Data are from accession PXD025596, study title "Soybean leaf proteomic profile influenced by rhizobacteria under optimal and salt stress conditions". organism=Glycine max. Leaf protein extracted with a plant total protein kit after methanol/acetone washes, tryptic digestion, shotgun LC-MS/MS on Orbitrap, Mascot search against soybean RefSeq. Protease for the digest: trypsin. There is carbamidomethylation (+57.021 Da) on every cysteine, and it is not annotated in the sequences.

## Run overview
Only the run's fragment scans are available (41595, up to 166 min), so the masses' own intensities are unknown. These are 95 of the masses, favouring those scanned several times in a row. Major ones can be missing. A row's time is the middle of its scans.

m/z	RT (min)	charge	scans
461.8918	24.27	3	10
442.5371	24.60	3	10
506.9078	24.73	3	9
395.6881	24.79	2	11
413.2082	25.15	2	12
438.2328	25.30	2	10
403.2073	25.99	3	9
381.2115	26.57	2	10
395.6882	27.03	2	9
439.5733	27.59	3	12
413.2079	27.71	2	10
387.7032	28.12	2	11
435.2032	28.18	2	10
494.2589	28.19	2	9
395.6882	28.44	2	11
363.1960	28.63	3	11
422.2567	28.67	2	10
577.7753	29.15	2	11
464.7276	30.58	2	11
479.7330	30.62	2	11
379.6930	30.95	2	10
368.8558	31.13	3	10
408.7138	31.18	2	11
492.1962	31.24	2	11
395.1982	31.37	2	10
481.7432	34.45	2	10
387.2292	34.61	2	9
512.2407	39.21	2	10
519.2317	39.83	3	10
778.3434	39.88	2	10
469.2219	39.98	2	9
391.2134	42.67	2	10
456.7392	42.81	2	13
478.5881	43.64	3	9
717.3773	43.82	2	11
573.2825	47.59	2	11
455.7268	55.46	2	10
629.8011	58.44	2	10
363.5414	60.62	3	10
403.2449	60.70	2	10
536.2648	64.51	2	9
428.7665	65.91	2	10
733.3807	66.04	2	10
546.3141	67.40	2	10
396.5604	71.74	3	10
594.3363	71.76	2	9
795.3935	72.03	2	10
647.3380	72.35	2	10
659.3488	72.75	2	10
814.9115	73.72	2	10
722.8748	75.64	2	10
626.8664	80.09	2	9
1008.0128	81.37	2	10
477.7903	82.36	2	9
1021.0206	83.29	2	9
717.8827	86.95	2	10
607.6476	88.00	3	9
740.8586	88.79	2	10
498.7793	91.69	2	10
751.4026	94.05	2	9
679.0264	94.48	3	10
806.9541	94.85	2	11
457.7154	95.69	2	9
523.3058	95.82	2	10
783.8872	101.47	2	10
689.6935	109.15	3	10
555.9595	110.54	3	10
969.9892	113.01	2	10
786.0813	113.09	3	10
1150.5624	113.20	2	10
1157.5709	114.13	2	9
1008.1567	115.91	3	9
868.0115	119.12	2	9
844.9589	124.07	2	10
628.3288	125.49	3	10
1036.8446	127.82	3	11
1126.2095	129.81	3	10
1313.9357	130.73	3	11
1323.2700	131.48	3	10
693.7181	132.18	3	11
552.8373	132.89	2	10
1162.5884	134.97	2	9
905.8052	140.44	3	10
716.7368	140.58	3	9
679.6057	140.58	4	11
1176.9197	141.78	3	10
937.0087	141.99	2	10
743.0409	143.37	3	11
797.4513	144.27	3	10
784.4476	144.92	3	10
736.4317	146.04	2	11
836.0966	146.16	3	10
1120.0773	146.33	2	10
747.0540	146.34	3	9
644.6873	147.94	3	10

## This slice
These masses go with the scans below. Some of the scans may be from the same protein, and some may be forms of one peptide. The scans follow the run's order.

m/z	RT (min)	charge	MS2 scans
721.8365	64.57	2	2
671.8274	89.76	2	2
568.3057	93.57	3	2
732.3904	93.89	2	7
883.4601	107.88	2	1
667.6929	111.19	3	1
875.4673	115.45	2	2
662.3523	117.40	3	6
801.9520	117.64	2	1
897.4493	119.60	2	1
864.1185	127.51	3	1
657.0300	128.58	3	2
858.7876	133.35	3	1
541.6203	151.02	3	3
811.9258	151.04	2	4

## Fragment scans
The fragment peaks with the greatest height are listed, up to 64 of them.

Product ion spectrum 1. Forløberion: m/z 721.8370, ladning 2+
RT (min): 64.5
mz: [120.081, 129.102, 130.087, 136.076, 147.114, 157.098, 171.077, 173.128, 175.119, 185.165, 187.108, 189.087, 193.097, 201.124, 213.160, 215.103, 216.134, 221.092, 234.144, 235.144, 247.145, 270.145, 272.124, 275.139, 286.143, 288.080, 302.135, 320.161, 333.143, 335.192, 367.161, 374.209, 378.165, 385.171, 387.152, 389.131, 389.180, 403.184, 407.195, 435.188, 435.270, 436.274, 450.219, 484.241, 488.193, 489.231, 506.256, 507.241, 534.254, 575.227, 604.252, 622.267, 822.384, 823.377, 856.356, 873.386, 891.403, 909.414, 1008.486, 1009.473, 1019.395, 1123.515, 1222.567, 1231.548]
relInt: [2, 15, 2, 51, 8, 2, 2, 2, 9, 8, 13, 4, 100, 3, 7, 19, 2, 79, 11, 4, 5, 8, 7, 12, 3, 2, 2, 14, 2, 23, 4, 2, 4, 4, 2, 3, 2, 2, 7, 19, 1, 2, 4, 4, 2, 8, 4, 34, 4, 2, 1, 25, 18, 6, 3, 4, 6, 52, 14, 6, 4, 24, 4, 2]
Peak labels:
129.102 → y1-H2O
130.087 → y1-NH3
136.076 → Imm-Y
147.114 → y1
171.077 → int(ST-H2O)
173.128 → int(TV-CO)
187.108 → int(VS)
189.087 → int(ST)
193.097 → a2
201.124 → int(TV)
215.103 → int(VD)
216.134 → y2-H2O
221.092 → b2
234.144 → y2
272.124 → int(VDG)
288.080 → int(DGD)
302.135 → int(DVS)
320.161 → b3
335.192 → y3
378.165 → int(YVD)
387.152 → int(VDGD)
389.131 → int(DGDT)
403.184 → y8-NH3^2
407.195 → a4
435.188 → b4
450.219 → y4
489.231 → y5-H2O
507.241 → y5
534.254 → b5
604.252 → y6-H2O
622.267 → y6
822.384 → y8
891.403 → y9-H2O
909.414 → y9
1008.486 → y10
1123.515 → y11
1222.567 → y12
Potential peptides:
  GYVDVSTVDGDTSK (99%)
From: Glyoxylate/succinic semialdehyde reductase 2, chloroplastic (LOC100781928, K7M3M7)

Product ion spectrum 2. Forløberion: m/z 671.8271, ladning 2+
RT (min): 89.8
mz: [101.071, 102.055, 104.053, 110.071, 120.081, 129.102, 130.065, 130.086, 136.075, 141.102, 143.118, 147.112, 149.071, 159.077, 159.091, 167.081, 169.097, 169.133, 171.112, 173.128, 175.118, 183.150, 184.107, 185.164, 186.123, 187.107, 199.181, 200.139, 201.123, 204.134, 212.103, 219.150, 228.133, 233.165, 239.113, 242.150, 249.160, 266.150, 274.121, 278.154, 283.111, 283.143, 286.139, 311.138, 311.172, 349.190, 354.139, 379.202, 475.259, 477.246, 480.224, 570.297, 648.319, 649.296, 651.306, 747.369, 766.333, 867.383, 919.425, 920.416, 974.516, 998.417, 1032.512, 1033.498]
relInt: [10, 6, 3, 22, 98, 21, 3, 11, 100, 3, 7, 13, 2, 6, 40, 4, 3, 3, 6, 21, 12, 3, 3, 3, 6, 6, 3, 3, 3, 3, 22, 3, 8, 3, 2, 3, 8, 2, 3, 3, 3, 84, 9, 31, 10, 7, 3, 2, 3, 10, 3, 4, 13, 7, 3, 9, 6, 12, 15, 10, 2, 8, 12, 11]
Peak labels:
104.053 → Imm-M
120.081 → Imm-F
129.102 → y1-H2O
130.086 → y1-NH3
136.075 → Imm-Y
143.118 → int(LG-CO)
147.112 → y1
171.112 → int(LG)
274.121 → int(AAM)
278.154 → y2
283.143 → a2
286.139 → int(LGD)
311.138 → b2
349.190 → y3
477.246 → y5
648.319 → y7
747.369 → y8
919.425 → y10
1032.512 → y11
Potential peptides:
  FYLGDVGNGAAMK (99%)
From: Glyoxylate/succinic semialdehyde reductase 2, chloroplastic (LOC100781928, K7M3M7)

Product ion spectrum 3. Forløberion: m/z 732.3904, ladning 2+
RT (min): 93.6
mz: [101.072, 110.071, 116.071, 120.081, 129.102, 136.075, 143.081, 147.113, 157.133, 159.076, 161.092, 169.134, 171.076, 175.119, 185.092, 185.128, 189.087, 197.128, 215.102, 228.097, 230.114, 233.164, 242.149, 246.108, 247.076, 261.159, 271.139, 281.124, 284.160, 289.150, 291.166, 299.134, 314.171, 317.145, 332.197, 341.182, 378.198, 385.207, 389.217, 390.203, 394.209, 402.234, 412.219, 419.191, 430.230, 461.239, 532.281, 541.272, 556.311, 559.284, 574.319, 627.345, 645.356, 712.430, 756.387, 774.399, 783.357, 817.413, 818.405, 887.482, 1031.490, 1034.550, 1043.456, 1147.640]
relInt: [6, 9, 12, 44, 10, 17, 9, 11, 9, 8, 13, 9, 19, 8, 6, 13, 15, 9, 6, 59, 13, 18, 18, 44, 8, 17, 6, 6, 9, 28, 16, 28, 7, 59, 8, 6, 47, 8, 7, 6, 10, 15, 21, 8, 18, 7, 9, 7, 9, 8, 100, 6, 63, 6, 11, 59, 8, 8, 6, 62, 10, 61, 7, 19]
Peak labels:
120.081 → Imm-F
129.102 → y1-H2O
147.113 → y1
157.133 → int(AL-CO)
159.076 → int(TG)
161.092 → a2
169.134 → int(PV-CO)
171.076 → b2-H2O
185.128 → int(AL)
189.087 → b2
197.128 → int(PV)
228.097 → b3-H2O
230.114 → int(TGA)
233.164 → int(LF-CO)
242.149 → int(GAL)
246.108 → b3
261.159 → int(LF)
284.160 → int(PVS)
289.150 → a4
291.166 → y3
299.134 → b4-H2O
314.171 → int(LEA)
317.145 → b4
332.197 → int(ALF)
341.182 → int(PVSG)
378.198 → y4
389.217 → int(GALF)
390.203 → int(FLE)
402.234 → a5
412.219 → b5-H2O
430.230 → b5
461.239 → int(FLEA)
556.311 → y6-H2O
559.284 → b6-H2O
574.319 → y6
627.345 → y7-H2O
645.356 → y7
756.387 → y8-H2O
774.399 → y8
887.482 → y9
1034.550 → y10
1147.640 → y11
Potential peptides:
  STGALFLEAPVSGSK (99%)
From: Glyoxylate/succinic semialdehyde reductase 2, chloroplastic (LOC100781928, K7M3M7)

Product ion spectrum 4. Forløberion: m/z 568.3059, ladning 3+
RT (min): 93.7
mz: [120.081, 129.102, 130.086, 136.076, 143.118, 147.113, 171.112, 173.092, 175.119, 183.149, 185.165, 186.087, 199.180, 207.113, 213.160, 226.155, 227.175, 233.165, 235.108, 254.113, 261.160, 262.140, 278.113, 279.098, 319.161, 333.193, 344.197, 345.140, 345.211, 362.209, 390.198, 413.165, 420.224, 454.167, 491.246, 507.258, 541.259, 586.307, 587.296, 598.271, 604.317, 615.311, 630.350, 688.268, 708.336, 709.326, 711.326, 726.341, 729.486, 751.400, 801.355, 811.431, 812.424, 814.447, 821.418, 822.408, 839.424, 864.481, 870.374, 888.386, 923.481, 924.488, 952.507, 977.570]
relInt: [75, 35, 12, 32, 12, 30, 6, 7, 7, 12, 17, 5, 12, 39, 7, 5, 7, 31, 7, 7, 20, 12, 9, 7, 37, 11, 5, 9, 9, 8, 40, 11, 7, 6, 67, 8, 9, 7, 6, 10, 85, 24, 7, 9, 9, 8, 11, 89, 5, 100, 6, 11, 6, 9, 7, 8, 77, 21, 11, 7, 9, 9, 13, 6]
Peak labels:
120.081 → Imm-F
129.102 → y1-H2O
130.086 → y1-NH3
147.113 → y1
173.092 → int(TA)
186.087 → int(GQ)
199.180 → int(LI-CO)
226.155 → b2
227.175 → int(LI)
233.165 → int(IF-CO)
261.160 → int(IF)
262.140 → y2
319.161 → y3
344.197 → int(FLT-H2O)
345.140 → int(TAGD)
362.209 → int(FLT)
390.198 → y4
413.165 → int(PAED)
491.246 → y5
541.259 → b5
708.336 → b7-H2O
726.341 → b7
751.400 → y7
811.431 → a8
821.418 → b8-H2O
839.424 → b8
864.481 → y8
952.507 → b9
977.570 → y9
Potential peptides:
  KPAEDGQLIFLTAGDK (99%)
From: Glyoxylate/succinic semialdehyde reductase 2, chloroplastic (LOC100781928, K7M3M7)
Probable second peptide in the scan: SFSDHNLSPIPSSWK [z=3] - b2 235.108, y2 333.193, y3 420.224, y4 507.258, b6 688.268, b7 801.355, y7 814.447, b8 888.386

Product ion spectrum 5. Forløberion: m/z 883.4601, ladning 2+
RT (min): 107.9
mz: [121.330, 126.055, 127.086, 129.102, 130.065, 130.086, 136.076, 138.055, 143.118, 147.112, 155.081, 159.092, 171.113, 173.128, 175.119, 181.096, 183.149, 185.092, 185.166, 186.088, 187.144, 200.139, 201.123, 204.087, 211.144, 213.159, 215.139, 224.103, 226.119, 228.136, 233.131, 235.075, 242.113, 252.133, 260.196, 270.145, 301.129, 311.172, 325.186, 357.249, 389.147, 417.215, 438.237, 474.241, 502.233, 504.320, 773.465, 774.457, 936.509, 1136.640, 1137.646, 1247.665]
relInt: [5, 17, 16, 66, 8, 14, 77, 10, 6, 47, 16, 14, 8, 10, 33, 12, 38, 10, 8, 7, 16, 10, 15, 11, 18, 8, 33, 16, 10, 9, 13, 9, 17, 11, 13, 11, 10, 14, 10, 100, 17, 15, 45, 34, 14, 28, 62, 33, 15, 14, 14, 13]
Peak labels:
127.086 → a2
129.102 → y1-H2O
130.086 → y1-NH3
136.076 → Imm-Y
147.112 → y1
155.081 → b2
173.128 → int(SL-CO)
183.149 → int(PL-CO)
185.092 → int(PS)
201.123 → int(SL)
211.144 → int(PL)
224.103 → b3-H2O
235.075 → int(SM[Oxidation])
242.113 → b3
252.133 → int(PTA-H2O)
260.196 → y2
270.145 → int(PTA)
357.249 → y3
389.147 → b4
417.215 → int(PTAF)
438.237 → b5-CH4SO
474.241 → a5
502.233 → b5
504.320 → y4
773.465 → y7
936.509 → y8
1136.640 → y10
1137.646 → y10+i
1247.665 → y11-NH3
Potential peptides:
  GPSM[Oxidation]IQSLYPTAFPLK (99%)
From: Glyoxylate/succinic semialdehyde reductase 2, chloroplastic (LOC100781928, K7M3M7)

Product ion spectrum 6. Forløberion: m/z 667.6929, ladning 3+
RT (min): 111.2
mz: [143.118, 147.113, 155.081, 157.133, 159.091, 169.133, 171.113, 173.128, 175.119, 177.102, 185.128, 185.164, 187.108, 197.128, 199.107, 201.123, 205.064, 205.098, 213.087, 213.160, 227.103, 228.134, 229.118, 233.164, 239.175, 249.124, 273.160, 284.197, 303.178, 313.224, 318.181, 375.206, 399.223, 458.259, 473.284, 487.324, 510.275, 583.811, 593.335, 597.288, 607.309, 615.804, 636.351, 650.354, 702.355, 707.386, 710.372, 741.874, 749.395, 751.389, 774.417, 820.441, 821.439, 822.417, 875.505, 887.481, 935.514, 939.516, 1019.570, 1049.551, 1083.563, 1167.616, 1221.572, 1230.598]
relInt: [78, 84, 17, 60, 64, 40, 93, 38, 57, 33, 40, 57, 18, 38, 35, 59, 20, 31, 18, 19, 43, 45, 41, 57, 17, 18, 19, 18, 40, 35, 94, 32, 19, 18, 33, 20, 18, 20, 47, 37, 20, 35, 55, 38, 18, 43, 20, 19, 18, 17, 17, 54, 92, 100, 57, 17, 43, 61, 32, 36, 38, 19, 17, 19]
Peak labels:
143.118 → a2
147.113 → y1
171.113 → b2
228.134 → int(GLG)
284.197 → int(LGL)
318.181 → b3
375.206 → int(GFLG)
487.324 → y4
615.804 → y11^2
875.505 → y8-CH4SO
939.516 → y8
1019.570 → y10-CH4SO
1083.563 → y10
1230.598 → y11
Potential peptides:
  IGFLGLGIM[Oxidation]GSPM[Oxidation]AHNLLK (90%)
From: Glyoxylate/succinic semialdehyde reductase 2, chloroplastic (LOC100781928, K7M3M7)

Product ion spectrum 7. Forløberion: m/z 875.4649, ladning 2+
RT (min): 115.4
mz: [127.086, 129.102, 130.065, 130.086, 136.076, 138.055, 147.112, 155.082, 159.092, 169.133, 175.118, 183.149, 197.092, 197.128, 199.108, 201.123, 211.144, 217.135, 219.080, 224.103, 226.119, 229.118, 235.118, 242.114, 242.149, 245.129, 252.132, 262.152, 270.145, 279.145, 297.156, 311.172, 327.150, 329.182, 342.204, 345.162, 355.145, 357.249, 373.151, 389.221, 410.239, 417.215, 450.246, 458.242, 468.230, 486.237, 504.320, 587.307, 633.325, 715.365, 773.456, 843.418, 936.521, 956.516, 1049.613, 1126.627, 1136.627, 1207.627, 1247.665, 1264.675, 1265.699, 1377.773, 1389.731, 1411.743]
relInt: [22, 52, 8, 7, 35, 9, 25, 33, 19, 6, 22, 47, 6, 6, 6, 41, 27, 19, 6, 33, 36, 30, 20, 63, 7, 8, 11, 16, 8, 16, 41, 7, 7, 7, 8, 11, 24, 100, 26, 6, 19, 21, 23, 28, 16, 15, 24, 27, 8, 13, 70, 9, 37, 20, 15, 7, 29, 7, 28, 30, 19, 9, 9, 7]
Against scan 5, this peptide measures about 15.99 Da lighter. Recurring here: scan 5's b2, b3, y1, y3, y4, y7, y8 and y10. Moved by the same mass: scan 5's b4 to 373.151, b5 to 486.237.
Peak labels:
127.086 → a2
129.102 → y1-H2O
130.086 → y1-NH3
136.076 → Imm-Y
147.112 → y1
155.082 → b2
183.149 → int(PL-CO)
199.108 → int(PT)
201.123 → int(SL)
211.144 → int(PL)
217.135 → int(MI-CO)
219.080 → int(SM)
224.103 → b3-H2O
242.114 → b3
242.149 → int(IQ)
245.129 → int(MI)
252.132 → int(PTA-H2O)
270.145 → int(PTA)
311.172 → int(IQS-H2O)
329.182 → int(IQS)
345.162 → a4
355.145 → b4-H2O
357.249 → y3
373.151 → b4
417.215 → int(PTAF)
458.242 → a5
468.230 → b5-H2O
486.237 → b5
504.320 → y4
773.456 → y7
936.521 → y8
1049.613 → y9
1136.627 → y10
1247.665 → y11-NH3
1264.675 → y11
1377.773 → y12
Potential peptides:
  GPSMIQSLYPTAFPLK (99%)
From: Glyoxylate/succinic semialdehyde reductase 2, chloroplastic (LOC100781928, K7M3M7)

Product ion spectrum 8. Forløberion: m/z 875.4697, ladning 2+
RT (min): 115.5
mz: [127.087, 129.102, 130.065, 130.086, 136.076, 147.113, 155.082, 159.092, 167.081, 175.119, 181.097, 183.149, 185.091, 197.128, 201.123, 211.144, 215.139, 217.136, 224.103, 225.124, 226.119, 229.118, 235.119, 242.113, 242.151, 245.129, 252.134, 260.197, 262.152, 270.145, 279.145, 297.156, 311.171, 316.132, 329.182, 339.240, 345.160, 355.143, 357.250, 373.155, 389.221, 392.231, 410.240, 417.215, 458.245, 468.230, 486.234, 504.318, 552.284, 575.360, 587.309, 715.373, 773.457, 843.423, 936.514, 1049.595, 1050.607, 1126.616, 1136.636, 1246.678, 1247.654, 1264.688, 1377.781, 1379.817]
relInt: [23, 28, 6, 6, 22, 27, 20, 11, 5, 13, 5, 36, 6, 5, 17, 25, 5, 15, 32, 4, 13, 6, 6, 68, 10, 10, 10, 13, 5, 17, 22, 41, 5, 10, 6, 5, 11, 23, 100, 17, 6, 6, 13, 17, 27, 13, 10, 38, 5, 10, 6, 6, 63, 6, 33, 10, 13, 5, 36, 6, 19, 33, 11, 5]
The same precursor as scan 7 and at about the same time. Shared peaks include that scan's y3, y4, y7, y8, y9, y10, y11 and y12.
Peak labels:
127.087 → a2
129.102 → y1-H2O
130.086 → y1-NH3
136.076 → Imm-Y
147.113 → y1
155.082 → b2
167.081 → int(PS-H2O)
183.149 → int(PL-CO)
185.091 → int(PS)
201.123 → int(SL)
211.144 → int(PL)
224.103 → b3-H2O
242.113 → b3
242.151 → int(IQ)
245.129 → int(FP)
252.134 → int(PTA-H2O)
260.197 → y2
270.145 → int(PTA)
311.171 → int(IQS-H2O)
316.132 → int(PSM)
329.182 → int(IQS)
339.240 → y3-H2O
345.160 → a4
355.143 → b4-H2O
357.250 → y3
373.155 → b4
417.215 → int(PTAF)
458.245 → a5
468.230 → b5-H2O
486.234 → b5
504.318 → y4
575.360 → y5
773.457 → y7
936.514 → y8
1049.595 → y9
1136.636 → y10
1246.678 → y11-H2O
1264.688 → y11
1377.781 → y12
Potential peptides:
  GPSMIQSLYPTAFPLK (99%)
From: Glyoxylate/succinic semialdehyde reductase 2, chloroplastic (LOC100781928, K7M3M7)

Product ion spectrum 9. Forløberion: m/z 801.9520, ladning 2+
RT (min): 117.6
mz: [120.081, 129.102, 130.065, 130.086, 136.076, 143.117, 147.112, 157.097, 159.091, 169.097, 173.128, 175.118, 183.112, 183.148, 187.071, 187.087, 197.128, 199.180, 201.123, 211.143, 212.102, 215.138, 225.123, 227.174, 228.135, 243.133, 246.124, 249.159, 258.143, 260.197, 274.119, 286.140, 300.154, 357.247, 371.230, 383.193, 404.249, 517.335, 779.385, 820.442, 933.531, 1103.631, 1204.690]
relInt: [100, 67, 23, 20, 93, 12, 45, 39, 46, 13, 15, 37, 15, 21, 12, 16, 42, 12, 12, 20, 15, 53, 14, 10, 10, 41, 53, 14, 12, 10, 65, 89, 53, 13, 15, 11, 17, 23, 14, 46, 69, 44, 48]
Peak labels:
129.102 → a2
130.086 → y1-NH3
147.112 → y1
157.097 → b2
258.143 → a3
260.197 → y2
286.140 → b3
300.154 → int(GEL)
371.230 → int(LGSL)
404.249 → y4
517.335 → y5
820.442 → y8
933.531 → y9
1103.631 → y11
1204.690 → y12
Potential peptides:
  VGELTGLLTSDLGSLK (99%)
From: ABC transporter B family member 28 (LOC100791034, K7LE00)

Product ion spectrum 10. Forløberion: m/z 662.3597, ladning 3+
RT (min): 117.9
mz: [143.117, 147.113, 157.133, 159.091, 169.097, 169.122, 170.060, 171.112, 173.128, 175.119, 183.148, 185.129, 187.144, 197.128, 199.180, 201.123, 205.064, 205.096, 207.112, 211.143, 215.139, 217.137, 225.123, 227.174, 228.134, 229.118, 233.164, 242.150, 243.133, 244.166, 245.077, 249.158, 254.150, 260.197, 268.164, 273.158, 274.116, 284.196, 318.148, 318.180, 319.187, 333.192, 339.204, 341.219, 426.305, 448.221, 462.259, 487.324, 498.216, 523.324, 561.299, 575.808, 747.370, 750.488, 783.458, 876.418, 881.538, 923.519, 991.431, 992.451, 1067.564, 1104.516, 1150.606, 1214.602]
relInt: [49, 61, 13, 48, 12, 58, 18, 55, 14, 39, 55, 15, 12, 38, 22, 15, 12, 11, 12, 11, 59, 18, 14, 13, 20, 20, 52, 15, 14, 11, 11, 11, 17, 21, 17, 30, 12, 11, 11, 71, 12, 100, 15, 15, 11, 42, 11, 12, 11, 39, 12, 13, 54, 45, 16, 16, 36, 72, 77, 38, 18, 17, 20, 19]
Relative to scan 6, this peptide measures about 16.00 Da lighter. The peaks in common include that scan's b2, b3, y1 and y4. Shifted by that mass: scan 6's y8 to 923.519, y10 to 1067.564, y11 to 1214.602.
Peak labels:
143.117 → a2
147.113 → y1
171.112 → b2
187.144 → y3^2
228.134 → int(GLG)
244.166 → y4^2
260.197 → y2
284.196 → int(LGL)
318.148 → int(GIM[Oxidation])
318.180 → b3
341.219 → int(NLL)
462.259 → y8^2
487.324 → y4
923.519 → y8
1067.564 → y10
1150.606 → y11-CH4SO
1214.602 → y11
Potential peptides:
  IGFLGLGIM[Oxidation]GSPMAHNLLK (99%)
From: Glyoxylate/succinic semialdehyde reductase 2, chloroplastic (LOC100781928, K7M3M7)
Probable second peptide in the scan: VKPLGALAMIDEGELDWK [z=3] - y2 333.192, y3 448.221, y4 561.299, y6 747.370, b8 750.488, y8 991.431, y9 1104.516

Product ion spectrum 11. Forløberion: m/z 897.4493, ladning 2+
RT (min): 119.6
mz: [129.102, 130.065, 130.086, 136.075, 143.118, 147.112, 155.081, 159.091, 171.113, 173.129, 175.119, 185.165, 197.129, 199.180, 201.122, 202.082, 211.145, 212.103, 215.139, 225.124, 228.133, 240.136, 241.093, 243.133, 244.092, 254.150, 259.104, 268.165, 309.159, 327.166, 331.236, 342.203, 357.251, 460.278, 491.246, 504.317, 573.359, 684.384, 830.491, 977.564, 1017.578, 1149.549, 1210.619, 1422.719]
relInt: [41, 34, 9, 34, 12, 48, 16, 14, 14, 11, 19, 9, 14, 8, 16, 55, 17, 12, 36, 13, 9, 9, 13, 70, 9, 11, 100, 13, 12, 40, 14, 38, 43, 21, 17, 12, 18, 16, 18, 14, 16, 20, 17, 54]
Peak labels:
129.102 → y1-H2O
130.086 → y1-NH3
147.112 → y1
202.082 → b2
241.093 → b3-H2O
259.104 → b3
331.236 → y3
342.203 → int(VIE)
460.278 → y4
573.359 → y5
830.491 → y8
977.564 → y9
1422.719 → y13
Potential peptides:
  SNGLSDQDFSAVIEALK (99%)
From: Glyoxylate/succinic semialdehyde reductase 2, chloroplastic (LOC100781928, K7M3M7)

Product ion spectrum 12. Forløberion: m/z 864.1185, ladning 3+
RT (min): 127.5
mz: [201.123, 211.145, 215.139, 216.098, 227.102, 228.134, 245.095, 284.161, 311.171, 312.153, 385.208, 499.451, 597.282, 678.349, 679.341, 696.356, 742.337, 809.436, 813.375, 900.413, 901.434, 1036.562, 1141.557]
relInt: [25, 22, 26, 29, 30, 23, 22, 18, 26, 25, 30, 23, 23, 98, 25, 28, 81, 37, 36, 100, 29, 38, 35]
Peak labels:
201.123 → int(IS)
216.098 → int(SQ)
228.134 → int(VQ)
245.095 → int(PM[Oxidation])
312.153 → int(PDV)
385.208 → b4
597.282 → b6
678.349 → b7-H2O
696.356 → b7
742.337 → y6
809.436 → b8
813.375 → y7
900.413 → y8
1036.562 → b10
1141.557 → y11
Potential peptides:
  VGLDPDVLVQVVSQGAISAPM[Oxidation]YSTK (90%)
From: Glyoxylate/succinic semialdehyde reductase 2, chloroplastic (LOC100781928, K7M3M7)

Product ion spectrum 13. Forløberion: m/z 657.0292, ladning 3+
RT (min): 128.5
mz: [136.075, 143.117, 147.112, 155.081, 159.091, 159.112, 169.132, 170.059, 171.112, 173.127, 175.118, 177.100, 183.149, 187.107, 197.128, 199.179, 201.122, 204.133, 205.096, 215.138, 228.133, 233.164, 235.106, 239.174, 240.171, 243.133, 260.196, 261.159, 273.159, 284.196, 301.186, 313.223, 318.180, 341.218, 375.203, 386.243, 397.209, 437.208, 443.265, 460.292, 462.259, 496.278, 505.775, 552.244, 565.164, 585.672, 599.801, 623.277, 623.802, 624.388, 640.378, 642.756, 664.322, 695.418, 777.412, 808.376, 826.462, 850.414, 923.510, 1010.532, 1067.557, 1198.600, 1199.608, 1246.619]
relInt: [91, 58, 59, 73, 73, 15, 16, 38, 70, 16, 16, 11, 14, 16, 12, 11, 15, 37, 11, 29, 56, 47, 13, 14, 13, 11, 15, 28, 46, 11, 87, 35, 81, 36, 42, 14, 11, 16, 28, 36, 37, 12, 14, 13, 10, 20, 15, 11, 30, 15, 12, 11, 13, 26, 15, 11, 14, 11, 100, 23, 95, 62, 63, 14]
Relative to scan 10, this peptide measures about 15.99 Da lighter. Shared peaks include scan 10's b2, b3, y1, y2, y8, y8^2 and y10. Shifted by that mass: that scan's y11 to 1198.600.
Peak labels:
143.117 → a2
147.112 → y1
171.112 → b2
228.133 → int(GLG)
260.196 → y2
284.196 → int(LGL)
318.180 → b3
341.218 → int(NLL)
375.203 → int(GFLG)
462.259 → y8^2
505.775 → y9^2
599.801 → y11^2
640.378 → b7-H2O
664.322 → int(PMAHNL)
695.418 → y6
826.462 → y7
923.510 → y8
1067.557 → y10
1198.600 → y11
1199.608 → y11+i
Potential peptides:
  IGFLGLGIMGSPMAHNLLK (99%)
From: Glyoxylate/succinic semialdehyde reductase 2, chloroplastic (LOC100781928, K7M3M7)

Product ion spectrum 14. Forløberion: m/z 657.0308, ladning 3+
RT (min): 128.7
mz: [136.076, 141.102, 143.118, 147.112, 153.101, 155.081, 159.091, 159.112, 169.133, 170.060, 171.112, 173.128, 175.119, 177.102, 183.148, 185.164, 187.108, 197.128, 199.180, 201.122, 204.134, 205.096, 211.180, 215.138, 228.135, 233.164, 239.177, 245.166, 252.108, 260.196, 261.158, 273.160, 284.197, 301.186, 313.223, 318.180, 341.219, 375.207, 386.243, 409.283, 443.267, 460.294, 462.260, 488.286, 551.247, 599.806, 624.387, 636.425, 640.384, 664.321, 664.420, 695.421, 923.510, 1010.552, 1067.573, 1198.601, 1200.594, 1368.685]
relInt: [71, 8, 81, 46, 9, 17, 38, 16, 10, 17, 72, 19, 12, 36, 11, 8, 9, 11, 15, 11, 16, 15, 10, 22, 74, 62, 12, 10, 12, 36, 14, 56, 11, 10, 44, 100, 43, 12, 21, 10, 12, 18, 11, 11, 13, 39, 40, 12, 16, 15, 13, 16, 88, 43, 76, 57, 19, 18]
Same precursor as scan 13 and at about the same time. The peaks in common include that scan's y1, y2, y6, y8, y8^2, y10, y11 and y11^2.
Peak labels:
143.118 → a2
147.112 → y1
153.101 → b2-H2O
171.112 → b2
177.102 → int(GF-CO)
205.096 → int(GF)
228.135 → int(NL)
233.164 → int(FL-CO)
252.108 → int(HN)
260.196 → y2
261.158 → int(FL)
284.197 → int(LGL)
318.180 → b3
341.219 → int(NLL)
460.294 → a5
462.260 → y8^2
488.286 → b5
599.806 → y11^2
624.387 → y5
640.384 → b7-H2O
664.321 → int(PMAHNL)
695.421 → y6
923.510 → y8
1010.552 → y9
1067.573 → y10
1198.601 → y11
Potential peptides:
  IGFLGLGIMGSPMAHNLLK (99%)
From: Glyoxylate/succinic semialdehyde reductase 2, chloroplastic (LOC100781928, K7M3M7)

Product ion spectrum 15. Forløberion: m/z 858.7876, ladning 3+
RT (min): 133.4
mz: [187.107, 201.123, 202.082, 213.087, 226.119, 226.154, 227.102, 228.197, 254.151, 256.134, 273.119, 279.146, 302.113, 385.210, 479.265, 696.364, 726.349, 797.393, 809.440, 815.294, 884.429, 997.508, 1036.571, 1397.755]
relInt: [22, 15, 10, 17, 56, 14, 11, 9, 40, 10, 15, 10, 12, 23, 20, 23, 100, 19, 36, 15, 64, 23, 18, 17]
Against scan 12, the neutral mass is about 15.99 Da lighter. Recurring here: that scan's b4, b7, b8 and b10. Moved by the same mass: that scan's y6 to 726.349, y7 to 797.393, y8 to 884.429.
Peak labels:
187.107 → int(VS)
201.123 → int(IS)
213.087 → int(DP)
273.119 → int(SQG)
385.210 → b4
696.364 → b7
726.349 → y6
797.393 → y7
809.440 → b8
884.429 → y8
997.508 → y9
1036.571 → b10
Potential peptides:
  VGLDPDVLVQVVSQGAISAPMYSTK (90%)
From: Glyoxylate/succinic semialdehyde reductase 2, chloroplastic (LOC100781928, K7M3M7)

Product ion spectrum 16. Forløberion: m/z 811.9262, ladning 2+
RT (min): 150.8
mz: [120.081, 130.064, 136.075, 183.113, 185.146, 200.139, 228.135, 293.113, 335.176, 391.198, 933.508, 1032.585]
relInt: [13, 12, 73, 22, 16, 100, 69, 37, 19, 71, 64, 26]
Peak labels:
136.075 → Imm-Y
200.139 → a2
228.135 → b2
293.113 → int(YE)
335.176 → y3
391.198 → b3
933.508 → y9
1032.585 → y10
Potential peptides:
  NLYEAVGSLLDIMGK (90%)
From: Glyoxylate/succinic semialdehyde reductase 2, chloroplastic (LOC100781928, K7M3M7)

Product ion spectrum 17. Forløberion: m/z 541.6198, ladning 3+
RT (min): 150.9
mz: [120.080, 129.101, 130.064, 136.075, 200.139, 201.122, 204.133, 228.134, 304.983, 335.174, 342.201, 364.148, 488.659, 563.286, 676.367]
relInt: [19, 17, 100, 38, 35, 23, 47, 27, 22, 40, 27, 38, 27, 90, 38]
Peak labels:
129.101 → y1-H2O
136.075 → Imm-Y
200.139 → a2
201.122 → int(SL)
204.133 → y2
228.134 → b2
335.174 → y3
342.201 → int(LLD)
364.148 → int(YEA)
563.286 → y5
676.367 → y6
Potential peptides:
  NLYEAVGSLLDIMGK (90%)
From: Glyoxylate/succinic semialdehyde reductase 2, chloroplastic (LOC100781928, K7M3M7)

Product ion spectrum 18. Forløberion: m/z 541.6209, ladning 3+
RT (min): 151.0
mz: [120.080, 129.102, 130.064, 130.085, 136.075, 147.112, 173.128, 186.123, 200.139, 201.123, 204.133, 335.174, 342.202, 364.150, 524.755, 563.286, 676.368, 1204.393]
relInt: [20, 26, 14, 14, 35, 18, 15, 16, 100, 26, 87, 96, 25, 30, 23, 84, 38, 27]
The same precursor as scan 17 and at about the same time. Shared peaks include that scan's y2, y3, y5 and y6.
Peak labels:
129.102 → y1-H2O
130.085 → y1-NH3
136.075 → Imm-Y
147.112 → y1
173.128 → int(SL-CO)
186.123 → y2-H2O
200.139 → a2
201.123 → int(SL)
204.133 → y2
335.174 → y3
342.202 → int(LLD)
364.150 → int(YEA)
563.286 → y5
676.368 → y6
Potential peptides:
  NLYEAVGSLLDIMGK (90%)
From: Glyoxylate/succinic semialdehyde reductase 2, chloroplastic (LOC100781928, K7M3M7)

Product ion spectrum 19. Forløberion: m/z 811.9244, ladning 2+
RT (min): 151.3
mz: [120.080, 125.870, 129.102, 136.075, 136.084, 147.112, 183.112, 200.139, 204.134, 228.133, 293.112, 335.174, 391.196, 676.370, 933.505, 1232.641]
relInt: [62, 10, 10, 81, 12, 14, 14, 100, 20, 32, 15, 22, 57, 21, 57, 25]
Same neutral mass as scan 17, at another charge and at about the same time. Recurring here: scan 17's b2, y2, y3 and y6.
Peak labels:
129.102 → y1-H2O
136.075 → Imm-Y
147.112 → y1
200.139 → a2
204.134 → y2
228.133 → b2
293.112 → int(YE)
335.174 → y3
391.196 → b3
676.370 → y6
933.505 → y9
1232.641 → y12
Potential peptides:
  NLYEAVGSLLDIMGK (99%)
From: Glyoxylate/succinic semialdehyde reductase 2, chloroplastic (LOC100781928, K7M3M7)

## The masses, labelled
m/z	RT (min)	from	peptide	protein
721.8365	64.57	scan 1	GYVDVSTVDGDTSK	Glyoxylate/succinic semialdehyde reductase 2, chloroplastic (K7M3M7)
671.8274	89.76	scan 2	FYLGDVGNGAAMK	Glyoxylate/succinic semialdehyde reductase 2, chloroplastic (K7M3M7)
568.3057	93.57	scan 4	KPAEDGQLIFLTAGDK	Glyoxylate/succinic semialdehyde reductase 2, chloroplastic (K7M3M7)
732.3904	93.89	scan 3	STGALFLEAPVSGSK	Glyoxylate/succinic semialdehyde reductase 2, chloroplastic (K7M3M7)
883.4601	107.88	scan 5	GPSM[Oxidation]IQSLYPTAFPLK	Glyoxylate/succinic semialdehyde reductase 2, chloroplastic (K7M3M7)
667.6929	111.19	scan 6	IGFLGLGIM[Oxidation]GSPM[Oxidation]AHNLLK	Glyoxylate/succinic semialdehyde reductase 2, chloroplastic (K7M3M7)
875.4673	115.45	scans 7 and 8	GPSMIQSLYPTAFPLK	Glyoxylate/succinic semialdehyde reductase 2, chloroplastic (K7M3M7)
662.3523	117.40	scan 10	IGFLGLGIM[Oxidation]GSPMAHNLLK	Glyoxylate/succinic semialdehyde reductase 2, chloroplastic (K7M3M7)
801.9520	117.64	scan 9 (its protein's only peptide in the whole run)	VGELTGLLTSDLGSLK	ABC transporter B family member 28 (K7LE00) (rests on one peptide)
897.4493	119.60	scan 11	SNGLSDQDFSAVIEALK	Glyoxylate/succinic semialdehyde reductase 2, chloroplastic (K7M3M7)
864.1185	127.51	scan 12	VGLDPDVLVQVVSQGAISAPM[Oxidation]YSTK	Glyoxylate/succinic semialdehyde reductase 2, chloroplastic (K7M3M7)
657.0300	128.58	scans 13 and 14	IGFLGLGIMGSPMAHNLLK	Glyoxylate/succinic semialdehyde reductase 2, chloroplastic (K7M3M7)
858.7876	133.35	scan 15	VGLDPDVLVQVVSQGAISAPMYSTK	Glyoxylate/succinic semialdehyde reductase 2, chloroplastic (K7M3M7)
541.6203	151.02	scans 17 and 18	NLYEAVGSLLDIMGK	Glyoxylate/succinic semialdehyde reductase 2, chloroplastic (K7M3M7)
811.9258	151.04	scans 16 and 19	NLYEAVGSLLDIMGK	Glyoxylate/succinic semialdehyde reductase 2, chloroplastic (K7M3M7)

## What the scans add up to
- Scans 1, 2, 3, 4, 5, 6, 7, 8, 10, 11, 12, 13, 14, 15, 16, 17, 18 and 19: 9 peptides of Glyoxylate/succinic semialdehyde reductase 2, chloroplastic (LOC100781928, K7M3M7). These scans cover residues 42-60, 128-141, 149-194, 197-209, 233-273 and 308-324 of its 333 residues.